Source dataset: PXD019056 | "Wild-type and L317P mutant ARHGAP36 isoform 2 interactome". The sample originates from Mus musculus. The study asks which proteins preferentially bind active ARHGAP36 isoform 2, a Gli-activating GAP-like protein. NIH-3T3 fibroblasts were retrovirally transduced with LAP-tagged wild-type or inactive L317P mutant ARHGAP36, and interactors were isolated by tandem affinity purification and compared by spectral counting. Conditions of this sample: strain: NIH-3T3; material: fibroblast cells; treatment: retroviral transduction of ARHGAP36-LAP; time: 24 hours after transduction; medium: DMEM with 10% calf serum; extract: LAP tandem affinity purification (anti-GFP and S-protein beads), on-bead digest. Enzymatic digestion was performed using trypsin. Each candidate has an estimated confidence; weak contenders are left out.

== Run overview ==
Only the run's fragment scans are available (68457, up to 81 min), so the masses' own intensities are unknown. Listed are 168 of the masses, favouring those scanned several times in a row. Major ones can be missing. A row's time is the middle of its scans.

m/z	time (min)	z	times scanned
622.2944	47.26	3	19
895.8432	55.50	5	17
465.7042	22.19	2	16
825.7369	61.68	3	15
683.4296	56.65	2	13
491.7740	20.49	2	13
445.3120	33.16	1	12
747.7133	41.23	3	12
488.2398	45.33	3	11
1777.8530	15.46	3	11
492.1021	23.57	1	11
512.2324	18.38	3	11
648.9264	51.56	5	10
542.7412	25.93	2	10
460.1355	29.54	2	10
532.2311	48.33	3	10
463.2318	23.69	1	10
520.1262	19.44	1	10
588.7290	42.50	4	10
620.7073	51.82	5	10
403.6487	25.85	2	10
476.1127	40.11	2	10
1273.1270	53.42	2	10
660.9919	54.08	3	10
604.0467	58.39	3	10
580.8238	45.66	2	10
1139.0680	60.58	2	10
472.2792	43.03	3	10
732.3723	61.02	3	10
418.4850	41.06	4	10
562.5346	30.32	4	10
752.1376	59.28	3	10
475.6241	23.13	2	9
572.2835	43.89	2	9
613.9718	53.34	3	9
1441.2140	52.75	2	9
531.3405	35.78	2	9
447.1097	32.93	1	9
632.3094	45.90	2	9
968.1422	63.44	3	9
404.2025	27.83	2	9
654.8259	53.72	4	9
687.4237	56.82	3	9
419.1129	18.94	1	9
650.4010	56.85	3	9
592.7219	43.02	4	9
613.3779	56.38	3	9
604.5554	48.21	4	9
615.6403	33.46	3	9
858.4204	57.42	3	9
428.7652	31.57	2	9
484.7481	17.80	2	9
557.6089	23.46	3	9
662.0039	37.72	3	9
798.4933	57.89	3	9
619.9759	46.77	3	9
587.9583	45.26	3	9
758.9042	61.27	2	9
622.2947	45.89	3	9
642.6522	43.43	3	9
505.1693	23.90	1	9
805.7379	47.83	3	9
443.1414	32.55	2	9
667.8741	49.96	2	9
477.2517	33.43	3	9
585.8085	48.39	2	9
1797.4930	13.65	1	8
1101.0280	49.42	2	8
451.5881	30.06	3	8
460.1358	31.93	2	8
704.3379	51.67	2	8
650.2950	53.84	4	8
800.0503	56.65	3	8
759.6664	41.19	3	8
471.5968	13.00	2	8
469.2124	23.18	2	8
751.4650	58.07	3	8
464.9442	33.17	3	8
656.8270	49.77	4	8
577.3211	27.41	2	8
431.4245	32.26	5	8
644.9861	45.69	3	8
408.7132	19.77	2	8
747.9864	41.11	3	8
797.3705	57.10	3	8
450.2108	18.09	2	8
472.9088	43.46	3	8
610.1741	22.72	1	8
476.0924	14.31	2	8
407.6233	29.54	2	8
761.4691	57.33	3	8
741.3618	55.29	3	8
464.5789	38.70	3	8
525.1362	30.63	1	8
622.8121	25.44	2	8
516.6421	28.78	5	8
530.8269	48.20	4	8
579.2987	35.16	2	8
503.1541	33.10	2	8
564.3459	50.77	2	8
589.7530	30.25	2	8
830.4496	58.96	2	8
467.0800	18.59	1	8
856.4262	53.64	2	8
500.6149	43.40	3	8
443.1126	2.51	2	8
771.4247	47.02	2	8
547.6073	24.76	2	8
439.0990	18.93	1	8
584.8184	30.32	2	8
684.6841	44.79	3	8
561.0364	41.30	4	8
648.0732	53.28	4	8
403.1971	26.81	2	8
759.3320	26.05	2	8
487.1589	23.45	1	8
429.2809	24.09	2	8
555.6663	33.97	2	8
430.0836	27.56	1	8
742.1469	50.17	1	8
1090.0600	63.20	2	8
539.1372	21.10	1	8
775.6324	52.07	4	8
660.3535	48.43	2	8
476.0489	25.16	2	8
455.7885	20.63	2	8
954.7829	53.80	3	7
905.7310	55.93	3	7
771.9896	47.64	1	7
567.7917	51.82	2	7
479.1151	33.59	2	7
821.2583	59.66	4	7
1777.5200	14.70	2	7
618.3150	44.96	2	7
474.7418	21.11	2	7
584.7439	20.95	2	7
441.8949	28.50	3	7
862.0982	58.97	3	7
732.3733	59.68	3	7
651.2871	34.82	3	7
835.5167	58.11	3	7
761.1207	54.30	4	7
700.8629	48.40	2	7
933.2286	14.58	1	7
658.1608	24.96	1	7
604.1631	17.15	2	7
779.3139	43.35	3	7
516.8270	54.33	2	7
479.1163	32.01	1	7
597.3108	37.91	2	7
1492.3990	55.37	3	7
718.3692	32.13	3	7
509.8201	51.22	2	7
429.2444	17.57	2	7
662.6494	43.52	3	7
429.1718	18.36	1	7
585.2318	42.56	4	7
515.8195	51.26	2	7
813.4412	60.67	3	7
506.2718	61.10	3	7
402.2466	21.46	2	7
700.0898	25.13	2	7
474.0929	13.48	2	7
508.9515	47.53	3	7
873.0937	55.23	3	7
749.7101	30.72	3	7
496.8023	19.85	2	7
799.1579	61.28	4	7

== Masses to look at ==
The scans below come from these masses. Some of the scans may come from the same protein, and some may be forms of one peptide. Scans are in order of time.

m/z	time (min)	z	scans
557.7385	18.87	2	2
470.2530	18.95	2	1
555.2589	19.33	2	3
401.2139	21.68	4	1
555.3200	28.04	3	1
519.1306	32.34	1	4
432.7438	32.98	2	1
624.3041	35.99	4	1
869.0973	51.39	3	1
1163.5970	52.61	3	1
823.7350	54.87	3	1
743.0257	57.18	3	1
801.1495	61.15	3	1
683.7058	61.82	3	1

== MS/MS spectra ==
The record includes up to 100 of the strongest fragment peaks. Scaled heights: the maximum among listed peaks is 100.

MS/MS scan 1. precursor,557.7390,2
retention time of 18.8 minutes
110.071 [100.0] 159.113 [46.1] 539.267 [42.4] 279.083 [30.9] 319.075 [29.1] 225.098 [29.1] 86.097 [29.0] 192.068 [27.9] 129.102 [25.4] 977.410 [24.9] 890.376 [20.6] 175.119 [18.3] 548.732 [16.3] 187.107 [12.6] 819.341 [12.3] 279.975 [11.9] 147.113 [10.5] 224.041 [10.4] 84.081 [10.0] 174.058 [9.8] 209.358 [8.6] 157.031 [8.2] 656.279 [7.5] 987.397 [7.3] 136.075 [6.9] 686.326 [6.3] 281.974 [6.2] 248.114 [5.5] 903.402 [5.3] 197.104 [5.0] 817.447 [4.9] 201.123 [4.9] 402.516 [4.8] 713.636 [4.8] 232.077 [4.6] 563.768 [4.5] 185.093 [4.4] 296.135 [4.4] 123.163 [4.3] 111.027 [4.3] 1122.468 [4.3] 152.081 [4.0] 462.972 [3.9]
What it could be: {"HSAYSYC[+71.0371]GR": "almost certain"}
Ions assigned: 110.07 = imm. H; 136.08 = imm. Y; 175.12 = y1; 197.10 = a2; 225.10 = b2; 296.14 = b3; 548.73 = precursor-18^2; 656.28 = y5; 819.34 = y6; 890.38 = y7; 977.41 = y8

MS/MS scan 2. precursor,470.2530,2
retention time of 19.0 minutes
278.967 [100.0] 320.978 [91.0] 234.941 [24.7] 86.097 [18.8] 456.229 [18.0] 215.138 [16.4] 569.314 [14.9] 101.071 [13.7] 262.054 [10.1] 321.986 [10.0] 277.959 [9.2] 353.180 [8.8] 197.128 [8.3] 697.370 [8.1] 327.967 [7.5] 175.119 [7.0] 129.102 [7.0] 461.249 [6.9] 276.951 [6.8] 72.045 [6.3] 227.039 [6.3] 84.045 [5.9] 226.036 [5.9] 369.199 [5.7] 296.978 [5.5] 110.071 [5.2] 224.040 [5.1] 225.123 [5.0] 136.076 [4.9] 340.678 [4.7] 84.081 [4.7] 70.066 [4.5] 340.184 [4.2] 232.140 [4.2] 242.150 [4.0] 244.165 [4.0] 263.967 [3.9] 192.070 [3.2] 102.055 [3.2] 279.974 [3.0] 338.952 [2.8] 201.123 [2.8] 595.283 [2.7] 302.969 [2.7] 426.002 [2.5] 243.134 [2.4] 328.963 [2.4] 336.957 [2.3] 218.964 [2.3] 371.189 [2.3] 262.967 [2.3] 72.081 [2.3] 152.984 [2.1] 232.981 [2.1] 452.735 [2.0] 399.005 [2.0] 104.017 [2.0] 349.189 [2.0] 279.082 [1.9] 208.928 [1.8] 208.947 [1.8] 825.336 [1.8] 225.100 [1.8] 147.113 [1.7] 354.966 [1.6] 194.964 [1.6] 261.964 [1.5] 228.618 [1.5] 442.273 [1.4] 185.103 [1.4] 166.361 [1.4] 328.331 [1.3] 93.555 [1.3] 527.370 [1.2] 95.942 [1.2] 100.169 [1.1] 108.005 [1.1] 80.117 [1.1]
What it could be: {"ELQLSHGR": "almost certain"}
Ions assigned: 84.05 = imm. E-18; 86.10 = imm. L/I; 101.07 = imm. Q; 102.06 = a1; 110.07 = imm. H; 175.12 = y1; 215.14 = a2; 225.12 = b2-18; 228.62 = y4^2; 232.14 = y2; 243.13 = b2; 340.18 = y6-18^2; 340.68 = y6-17^2; 349.19 = y6^2; 353.18 = b3-18; 369.20 = y3; 371.19 = b3; 456.23 = y4; 461.25 = precursor-18^2; 569.31 = y5; 697.37 = y6

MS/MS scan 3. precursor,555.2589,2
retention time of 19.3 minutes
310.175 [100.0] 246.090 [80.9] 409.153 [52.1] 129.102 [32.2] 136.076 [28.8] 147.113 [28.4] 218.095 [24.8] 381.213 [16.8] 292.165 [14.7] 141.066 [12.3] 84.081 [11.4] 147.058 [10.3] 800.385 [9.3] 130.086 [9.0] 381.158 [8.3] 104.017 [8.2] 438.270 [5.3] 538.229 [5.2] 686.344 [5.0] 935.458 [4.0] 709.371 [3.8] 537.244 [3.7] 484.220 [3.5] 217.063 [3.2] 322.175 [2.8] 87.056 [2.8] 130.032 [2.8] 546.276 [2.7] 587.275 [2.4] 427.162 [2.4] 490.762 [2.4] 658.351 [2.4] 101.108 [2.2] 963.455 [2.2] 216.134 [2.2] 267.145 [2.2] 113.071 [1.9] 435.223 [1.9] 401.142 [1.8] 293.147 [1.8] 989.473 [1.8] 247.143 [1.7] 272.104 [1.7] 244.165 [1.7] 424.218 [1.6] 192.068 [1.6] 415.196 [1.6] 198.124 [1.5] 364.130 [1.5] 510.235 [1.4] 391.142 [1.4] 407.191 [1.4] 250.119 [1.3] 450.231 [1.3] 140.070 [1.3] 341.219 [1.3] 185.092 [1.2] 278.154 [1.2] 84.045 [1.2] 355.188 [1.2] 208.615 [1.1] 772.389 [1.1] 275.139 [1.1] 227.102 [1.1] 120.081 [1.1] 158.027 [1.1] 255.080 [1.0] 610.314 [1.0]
What it could be: {"C[+71.0371]PEPC[+71.0371]PPPK": "highly likely"}
Ions assigned: 84.05 = imm. E-18; 84.08 = imm. K-17; 101.11 = imm. K; 129.10 = y1-18; 130.09 = y1-17; 147.06 = a1; 147.11 = y1; 244.17 = y2; 272.10 = b2; 341.22 = y3; 355.19 = y6^2; 401.14 = b3; 438.27 = y4; 709.37 = y6; 935.46 = y8
Looks chimeric with: ERDVSVNYK, 2+, precursor 555.28. Ions: 310.18 = y2; 424.22 = y3; 587.28 = b5; 610.31 = y5; 686.34 = b6; 800.39 = b7; 963.46 = b8

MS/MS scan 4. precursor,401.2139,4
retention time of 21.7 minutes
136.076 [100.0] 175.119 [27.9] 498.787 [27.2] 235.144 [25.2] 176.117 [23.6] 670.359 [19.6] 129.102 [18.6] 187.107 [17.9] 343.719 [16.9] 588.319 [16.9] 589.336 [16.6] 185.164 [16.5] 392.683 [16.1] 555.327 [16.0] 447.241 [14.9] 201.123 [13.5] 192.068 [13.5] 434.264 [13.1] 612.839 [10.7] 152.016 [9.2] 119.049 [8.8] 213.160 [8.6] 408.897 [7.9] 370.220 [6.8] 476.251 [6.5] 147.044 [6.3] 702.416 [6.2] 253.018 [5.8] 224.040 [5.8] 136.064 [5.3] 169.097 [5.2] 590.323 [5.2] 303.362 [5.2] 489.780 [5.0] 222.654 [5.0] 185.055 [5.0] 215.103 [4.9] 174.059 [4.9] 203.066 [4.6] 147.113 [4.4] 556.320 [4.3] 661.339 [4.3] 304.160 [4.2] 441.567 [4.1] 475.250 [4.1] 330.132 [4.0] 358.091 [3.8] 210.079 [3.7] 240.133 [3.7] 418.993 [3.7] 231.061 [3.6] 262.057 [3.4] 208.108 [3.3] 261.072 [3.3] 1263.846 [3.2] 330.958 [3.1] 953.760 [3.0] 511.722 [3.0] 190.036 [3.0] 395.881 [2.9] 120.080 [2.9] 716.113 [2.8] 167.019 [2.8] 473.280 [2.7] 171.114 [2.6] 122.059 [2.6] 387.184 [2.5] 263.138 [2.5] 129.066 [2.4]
What it could be: {"YVDDIEKGHTLRR": "almost certain"}
Ions assigned: 136.08 = imm. Y; 175.12 = y1; 187.11 = int. VD-28; 203.07 = int. DD-28; 215.10 = int. VD; 222.65 = y3^2; 231.06 = int. DD; 235.14 = a2; 263.14 = b2; 370.22 = y6^2; 408.90 = y10^3; 434.26 = y7^2; 447.24 = y11^3; 489.78 = y8-18^2; 498.79 = y8^2; 555.33 = y9^2; 612.84 = y10^2; 670.36 = y11^2

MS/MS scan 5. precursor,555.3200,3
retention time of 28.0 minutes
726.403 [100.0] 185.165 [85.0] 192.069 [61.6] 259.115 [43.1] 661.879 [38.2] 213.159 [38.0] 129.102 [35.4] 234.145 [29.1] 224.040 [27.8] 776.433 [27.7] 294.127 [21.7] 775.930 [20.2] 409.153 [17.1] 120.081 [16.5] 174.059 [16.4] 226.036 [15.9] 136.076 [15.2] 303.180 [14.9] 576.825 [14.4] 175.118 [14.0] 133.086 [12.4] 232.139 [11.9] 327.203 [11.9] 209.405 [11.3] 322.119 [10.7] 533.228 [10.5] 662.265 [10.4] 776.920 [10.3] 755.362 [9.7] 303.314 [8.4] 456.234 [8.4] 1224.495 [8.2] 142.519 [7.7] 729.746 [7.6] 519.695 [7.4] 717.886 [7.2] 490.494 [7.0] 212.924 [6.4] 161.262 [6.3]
What it could be: {"IVEGILKRPPEEQR": "almost certain"}
Ions assigned: 175.12 = y1; 185.17 = a2; 213.16 = b2; 303.18 = y2; 456.23 = y7^2; 576.83 = y9^2; 661.88 = y11^2; 717.89 = y12-17^2; 726.40 = y12^2; 755.36 = y6; 775.93 = y13^2; 776.43 = y13^2 isotope

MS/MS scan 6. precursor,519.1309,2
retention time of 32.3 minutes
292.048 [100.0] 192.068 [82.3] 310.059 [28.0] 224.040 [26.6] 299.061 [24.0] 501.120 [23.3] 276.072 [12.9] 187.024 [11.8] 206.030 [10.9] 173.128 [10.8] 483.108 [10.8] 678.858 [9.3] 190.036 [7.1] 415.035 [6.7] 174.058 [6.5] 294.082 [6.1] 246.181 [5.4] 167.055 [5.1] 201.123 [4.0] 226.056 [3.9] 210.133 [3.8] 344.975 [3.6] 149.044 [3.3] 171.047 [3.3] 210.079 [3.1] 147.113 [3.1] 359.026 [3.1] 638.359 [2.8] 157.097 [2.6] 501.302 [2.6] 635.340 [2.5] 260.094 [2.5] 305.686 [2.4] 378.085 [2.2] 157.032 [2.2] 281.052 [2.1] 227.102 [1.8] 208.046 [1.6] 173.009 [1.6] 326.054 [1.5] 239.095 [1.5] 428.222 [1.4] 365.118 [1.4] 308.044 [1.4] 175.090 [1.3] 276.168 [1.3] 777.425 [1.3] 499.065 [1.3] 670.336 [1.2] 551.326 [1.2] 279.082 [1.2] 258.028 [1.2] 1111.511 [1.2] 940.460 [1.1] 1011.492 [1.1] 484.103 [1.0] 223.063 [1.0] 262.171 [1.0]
What it could be: unknown

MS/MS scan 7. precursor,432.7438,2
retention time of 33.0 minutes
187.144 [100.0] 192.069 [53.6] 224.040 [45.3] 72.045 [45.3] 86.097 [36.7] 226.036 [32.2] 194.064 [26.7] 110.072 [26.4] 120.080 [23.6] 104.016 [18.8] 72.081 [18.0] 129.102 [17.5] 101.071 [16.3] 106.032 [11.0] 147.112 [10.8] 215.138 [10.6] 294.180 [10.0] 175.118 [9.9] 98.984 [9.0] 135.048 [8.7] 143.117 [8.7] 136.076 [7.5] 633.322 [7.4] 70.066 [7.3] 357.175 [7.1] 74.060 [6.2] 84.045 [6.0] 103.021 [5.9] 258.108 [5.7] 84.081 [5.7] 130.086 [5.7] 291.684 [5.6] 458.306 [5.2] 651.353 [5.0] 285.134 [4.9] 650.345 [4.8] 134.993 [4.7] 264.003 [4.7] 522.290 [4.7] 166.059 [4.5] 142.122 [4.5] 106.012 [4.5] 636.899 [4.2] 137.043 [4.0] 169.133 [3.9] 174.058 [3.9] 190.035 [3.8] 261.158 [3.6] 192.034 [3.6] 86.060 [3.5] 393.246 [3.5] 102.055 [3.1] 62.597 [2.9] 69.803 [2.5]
What it could be: {"TIQEVFK": "almost certain"}
Ions assigned: 72.08 = imm. V; 74.06 = a1; 84.05 = imm. E-18; 84.08 = imm. K-17; 86.10 = imm. L/I; 101.07 = imm. Q; 102.06 = imm. E; 120.08 = imm. F; 129.10 = y1-18; 130.09 = y1-17; 147.11 = y1; 187.14 = a2; 215.14 = b2; 294.18 = y2; 357.18 = int. QEV; 393.25 = y3; 522.29 = y4; 633.32 = y5-17; 650.35 = y5

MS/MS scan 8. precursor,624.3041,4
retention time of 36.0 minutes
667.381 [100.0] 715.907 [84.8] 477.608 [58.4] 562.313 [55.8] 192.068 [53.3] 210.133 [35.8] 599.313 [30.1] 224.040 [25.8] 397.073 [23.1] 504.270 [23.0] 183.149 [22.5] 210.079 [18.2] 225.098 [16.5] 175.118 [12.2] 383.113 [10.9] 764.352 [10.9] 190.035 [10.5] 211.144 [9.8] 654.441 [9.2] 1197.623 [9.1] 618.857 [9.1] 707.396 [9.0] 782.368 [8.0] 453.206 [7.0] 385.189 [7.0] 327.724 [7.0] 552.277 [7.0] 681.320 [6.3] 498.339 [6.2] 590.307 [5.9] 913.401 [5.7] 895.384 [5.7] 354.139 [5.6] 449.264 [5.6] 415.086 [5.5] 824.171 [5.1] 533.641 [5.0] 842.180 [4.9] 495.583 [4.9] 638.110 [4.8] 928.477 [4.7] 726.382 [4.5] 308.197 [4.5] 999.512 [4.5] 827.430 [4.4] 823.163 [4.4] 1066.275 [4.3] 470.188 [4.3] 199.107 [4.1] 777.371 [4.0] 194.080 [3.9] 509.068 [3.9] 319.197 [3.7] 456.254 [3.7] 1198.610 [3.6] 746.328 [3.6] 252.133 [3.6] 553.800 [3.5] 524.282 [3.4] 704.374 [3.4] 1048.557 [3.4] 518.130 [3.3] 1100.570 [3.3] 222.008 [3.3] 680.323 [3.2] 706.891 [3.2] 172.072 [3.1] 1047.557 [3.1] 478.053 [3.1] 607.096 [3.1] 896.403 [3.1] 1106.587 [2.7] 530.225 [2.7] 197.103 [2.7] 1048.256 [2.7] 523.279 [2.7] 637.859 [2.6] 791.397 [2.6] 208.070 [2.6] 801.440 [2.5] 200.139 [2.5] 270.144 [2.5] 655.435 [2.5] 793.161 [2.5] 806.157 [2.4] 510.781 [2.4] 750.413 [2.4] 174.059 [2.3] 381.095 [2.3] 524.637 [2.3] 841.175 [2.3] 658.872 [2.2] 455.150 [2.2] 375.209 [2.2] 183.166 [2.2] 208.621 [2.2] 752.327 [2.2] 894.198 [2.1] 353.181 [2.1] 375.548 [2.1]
What it could be: {"SHEVVETMC[+71.0371]PLPTATTGNVHTAK": "almost certain"}
Ions assigned: 197.10 = a2; 200.14 = y2-18; 225.10 = b2; 319.20 = y3; 354.14 = b3; 453.21 = b4; 456.25 = y4; 524.28 = a5; 552.28 = b5; 590.31 = y12-18^2; 599.31 = y12^2; 681.32 = b6; 704.37 = y14^2; 726.38 = y7; 764.35 = b7-18; 782.37 = b7; 791.40 = y15^2; 827.43 = y8; 895.38 = b8-18; 913.40 = b8; 928.48 = y9; 999.51 = y10; 1100.57 = y11; 1197.62 = y12

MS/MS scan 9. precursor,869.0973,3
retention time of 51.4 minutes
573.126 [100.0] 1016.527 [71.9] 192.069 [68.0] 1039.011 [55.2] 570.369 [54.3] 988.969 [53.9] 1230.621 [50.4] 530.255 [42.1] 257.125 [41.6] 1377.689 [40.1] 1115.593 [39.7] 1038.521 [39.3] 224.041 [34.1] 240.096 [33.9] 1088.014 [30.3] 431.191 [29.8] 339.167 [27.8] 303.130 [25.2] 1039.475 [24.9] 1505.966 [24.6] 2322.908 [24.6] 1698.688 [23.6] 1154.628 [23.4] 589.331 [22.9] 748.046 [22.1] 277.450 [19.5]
What it could be: {"SSQQVVEQDNLFDVSTEEGPIKR": "highly likely"}
Ions assigned: 257.13 = int. QQ; 303.13 = b3; 431.19 = b4; 530.26 = b5; 570.37 = y5; 988.97 = y17^2; 1016.53 = y9; 1038.52 = y18^2; 1115.59 = y10; 1230.62 = y11; 1377.69 = y12

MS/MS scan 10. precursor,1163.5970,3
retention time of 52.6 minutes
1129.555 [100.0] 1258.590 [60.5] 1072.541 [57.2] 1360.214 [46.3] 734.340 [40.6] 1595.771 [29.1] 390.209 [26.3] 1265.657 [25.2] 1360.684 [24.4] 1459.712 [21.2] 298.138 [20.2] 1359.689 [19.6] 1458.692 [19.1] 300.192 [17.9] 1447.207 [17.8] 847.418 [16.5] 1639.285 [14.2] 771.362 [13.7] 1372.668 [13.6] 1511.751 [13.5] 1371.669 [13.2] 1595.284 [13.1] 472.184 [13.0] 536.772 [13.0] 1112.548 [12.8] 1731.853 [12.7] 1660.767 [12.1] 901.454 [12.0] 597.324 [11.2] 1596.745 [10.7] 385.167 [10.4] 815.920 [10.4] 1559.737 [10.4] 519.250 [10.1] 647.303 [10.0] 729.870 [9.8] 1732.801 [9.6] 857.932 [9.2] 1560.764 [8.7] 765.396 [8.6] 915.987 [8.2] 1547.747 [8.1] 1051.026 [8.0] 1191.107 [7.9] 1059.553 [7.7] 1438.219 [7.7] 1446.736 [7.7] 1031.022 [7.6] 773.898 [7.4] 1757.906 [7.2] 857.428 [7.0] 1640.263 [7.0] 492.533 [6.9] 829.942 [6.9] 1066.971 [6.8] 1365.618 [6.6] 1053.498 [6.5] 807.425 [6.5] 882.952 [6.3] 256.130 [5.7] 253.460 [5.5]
What it could be: {"VLSPAEC[+71.0371]PQLRPPGAAVATTSLEGPQLSQESQR": "almost certain"}
Ions assigned: 256.13 = int. SPA; 298.14 = int. PAE; 300.19 = b3; 385.17 = int. SPAE; 390.21 = y3; 472.18 = int. PAEC[+71.0371]; 519.25 = y4; 536.77 = y9^2; 597.32 = b6; 647.30 = y5; 729.87 = y13^2; 734.34 = y6; 771.36 = b7; 829.94 = b16^2; 847.42 = y7; 857.43 = y16-18^2; 857.93 = y16-17^2; 1051.03 = b21-17^2; 1059.55 = b21^2; 1072.54 = y9; 1112.55 = y22^2; 1129.56 = y10; 1258.59 = y11; 1265.66 = b11; 1359.69 = y26^2; 1371.67 = y12; 1372.67 = y12 isotope; 1438.22 = y27-17^2; 1446.74 = y27^2; 1458.69 = y13; 1559.74 = y14; 1595.28 = y30^2; 1731.85 = y16; 1757.91 = b17

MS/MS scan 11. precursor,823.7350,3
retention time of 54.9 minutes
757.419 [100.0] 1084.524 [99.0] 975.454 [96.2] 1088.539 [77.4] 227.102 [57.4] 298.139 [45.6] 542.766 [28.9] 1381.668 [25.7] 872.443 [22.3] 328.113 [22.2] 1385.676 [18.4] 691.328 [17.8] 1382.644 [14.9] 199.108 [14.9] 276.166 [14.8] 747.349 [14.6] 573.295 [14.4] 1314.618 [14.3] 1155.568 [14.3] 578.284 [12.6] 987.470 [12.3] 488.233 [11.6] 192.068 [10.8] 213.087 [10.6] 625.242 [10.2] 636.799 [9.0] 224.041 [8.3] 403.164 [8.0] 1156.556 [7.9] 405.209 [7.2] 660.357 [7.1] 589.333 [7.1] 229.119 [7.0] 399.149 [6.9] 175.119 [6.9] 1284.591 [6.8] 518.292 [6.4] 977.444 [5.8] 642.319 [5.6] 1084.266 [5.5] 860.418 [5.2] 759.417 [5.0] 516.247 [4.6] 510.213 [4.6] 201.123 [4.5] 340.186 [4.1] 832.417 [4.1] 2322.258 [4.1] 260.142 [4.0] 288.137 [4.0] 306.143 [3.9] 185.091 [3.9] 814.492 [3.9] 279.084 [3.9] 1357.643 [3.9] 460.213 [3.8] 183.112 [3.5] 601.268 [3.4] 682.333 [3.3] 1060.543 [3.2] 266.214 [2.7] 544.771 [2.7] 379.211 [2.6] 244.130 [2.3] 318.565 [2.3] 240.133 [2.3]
What it could be: {"SRSELC[+71.0371]LDLPEAPDDPAALETR": "almost certain"}
Ions assigned: 175.12 = y1; 185.09 = int. PD-28; 199.11 = int. PE-28; 201.12 = int. LD-28; 213.09 = int. PD; 227.10 = int. PE; 229.12 = int. LD; 240.13 = int. PAA; 260.14 = int. LC[+71.0371]-28; 276.17 = y2; 288.14 = int. LC[+71.0371]; 298.14 = int. PEA; 328.11 = int. PDD; 340.19 = int. LPE; 379.21 = y7^2; 399.15 = int. APDD; 403.16 = int. C[+71.0371]LD; 405.21 = y3; 460.21 = b4; 488.23 = b8^2; 516.25 = int. LC[+71.0371]LD; 518.29 = y4; 542.77 = y10^2; 544.77 = b9^2; 573.30 = b5; 578.28 = y11^2; 589.33 = y5; 625.24 = int. PEAPDD; 660.36 = y6; 682.33 = y13-18^2; 691.33 = y13^2; 747.35 = b6; 757.42 = y7; 860.42 = b7; 872.44 = y8; 975.45 = b8; 987.47 = y9; 1060.54 = a9; 1084.52 = y10; 1088.54 = b9; 1155.57 = y11; 1284.59 = y12; 1314.62 = b11; 1381.67 = y13; 1385.68 = b12

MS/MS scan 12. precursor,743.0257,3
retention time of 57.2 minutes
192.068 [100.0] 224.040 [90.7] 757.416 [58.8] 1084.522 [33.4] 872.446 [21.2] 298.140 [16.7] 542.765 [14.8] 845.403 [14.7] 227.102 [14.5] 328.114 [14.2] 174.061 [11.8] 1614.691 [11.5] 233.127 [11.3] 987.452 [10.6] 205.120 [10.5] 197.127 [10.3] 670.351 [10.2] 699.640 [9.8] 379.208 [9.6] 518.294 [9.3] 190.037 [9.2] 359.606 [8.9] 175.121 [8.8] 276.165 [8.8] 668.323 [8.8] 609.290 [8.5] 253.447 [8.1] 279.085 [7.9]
What it could be: {"SELC[+71.0371]LDLPEAPDDPAALETR via the M+1 peak": "highly likely"}
Ions assigned: 175.12 = y1; 276.17 = y2; 298.14 = int. PEA; 328.11 = int. PDD; 379.21 = y7^2; 518.29 = y4; 542.77 = y10^2; 757.42 = y7; 845.40 = b7; 872.45 = y8; 1084.52 = y10

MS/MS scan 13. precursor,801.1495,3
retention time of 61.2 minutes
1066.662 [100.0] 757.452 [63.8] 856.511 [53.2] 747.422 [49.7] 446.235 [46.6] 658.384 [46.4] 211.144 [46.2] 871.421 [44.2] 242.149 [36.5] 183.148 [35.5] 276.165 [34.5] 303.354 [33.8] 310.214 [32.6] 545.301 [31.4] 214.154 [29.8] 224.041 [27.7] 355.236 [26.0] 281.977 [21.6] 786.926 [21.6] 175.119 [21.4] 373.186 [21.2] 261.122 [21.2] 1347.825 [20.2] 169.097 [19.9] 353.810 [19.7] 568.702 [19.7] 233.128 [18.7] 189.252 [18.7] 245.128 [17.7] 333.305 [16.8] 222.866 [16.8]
What it could be: {"QLLQAKPFQPALPLVVLVPSSR": "highly likely"}
Ions assigned: 169.10 = int. PA; 175.12 = y1; 183.15 = int. LP-28; 211.14 = int. LP; 214.15 = a2; 242.15 = b2; 245.13 = y2-17; 310.21 = int. PLV; 355.24 = b3; 373.19 = int. PFQ; 446.24 = y4; 545.30 = y5; 658.38 = y6; 757.45 = y7; 856.51 = y8; 1066.66 = y10; 1347.83 = y13

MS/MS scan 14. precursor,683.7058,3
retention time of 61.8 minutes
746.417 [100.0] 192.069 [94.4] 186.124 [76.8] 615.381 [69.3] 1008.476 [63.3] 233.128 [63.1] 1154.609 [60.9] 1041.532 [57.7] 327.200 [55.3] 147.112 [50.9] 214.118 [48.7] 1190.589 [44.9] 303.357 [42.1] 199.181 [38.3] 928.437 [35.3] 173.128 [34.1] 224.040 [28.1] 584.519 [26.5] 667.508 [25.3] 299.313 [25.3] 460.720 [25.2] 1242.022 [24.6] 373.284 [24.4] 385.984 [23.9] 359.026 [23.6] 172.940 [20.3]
What it could be: {"FKQVGVSLTDDLMNQLLK": "highly likely"}
Ions assigned: 147.11 = y1; 373.28 = y3; 615.38 = y5; 746.42 = b7

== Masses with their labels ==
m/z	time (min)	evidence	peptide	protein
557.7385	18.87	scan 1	HSAYSYC[+71.0371]GR	Kank2
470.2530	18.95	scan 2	ELQLSHGR	Mcm3ap
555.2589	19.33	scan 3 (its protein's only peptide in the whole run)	C[+71.0371]PEPC[+71.0371]PPPK	Sprr2f (or a close relative) (rests on one peptide)
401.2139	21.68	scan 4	YVDDIEKGHTLRR	Kank2
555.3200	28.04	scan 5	IVEGILKRPPEEQR	Elob
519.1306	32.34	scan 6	no label	-
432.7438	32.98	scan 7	TIQEVFK	Mcm3ap
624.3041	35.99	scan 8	SHEVVETMC[+71.0371]PLPTATTGNVHTAK	Kank2
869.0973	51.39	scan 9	SSQQVVEQDNLFDVSTEEGPIKR	Pdcd11
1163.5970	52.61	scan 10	VLSPAEC[+71.0371]PQLRPPGAAVATTSLEGPQLSQESQR	Kank2
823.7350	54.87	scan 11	SRSELC[+71.0371]LDLPEAPDDPAALETR	Kank2
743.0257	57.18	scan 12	SELC[+71.0371]LDLPEAPDDPAALETR via the M+1 peak	Kank2
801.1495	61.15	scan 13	QLLQAKPFQPALPLVVLVPSSR	Mcm3ap
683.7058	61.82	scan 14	FKQVGVSLTDDLMNQLLK	Fastkd5

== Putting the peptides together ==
- Scans 1, 4, 8, 10, 11 and 12: 6 peptides of KN motif and ankyrin repeat domain-containing protein 2 (Kank2, Q8BX02). These scans cover residues 49-61, 97-105, 246-267, 383-405 and 530-562 of its 843 residues.
- Scans 2, 7 and 13: 3 peptides of Germinal-center associated nuclear protein (Mcm3ap, Q9WUU9). These scans cover residues 336-342, 1477-1498 and 1794-1801 of its 1971 residues.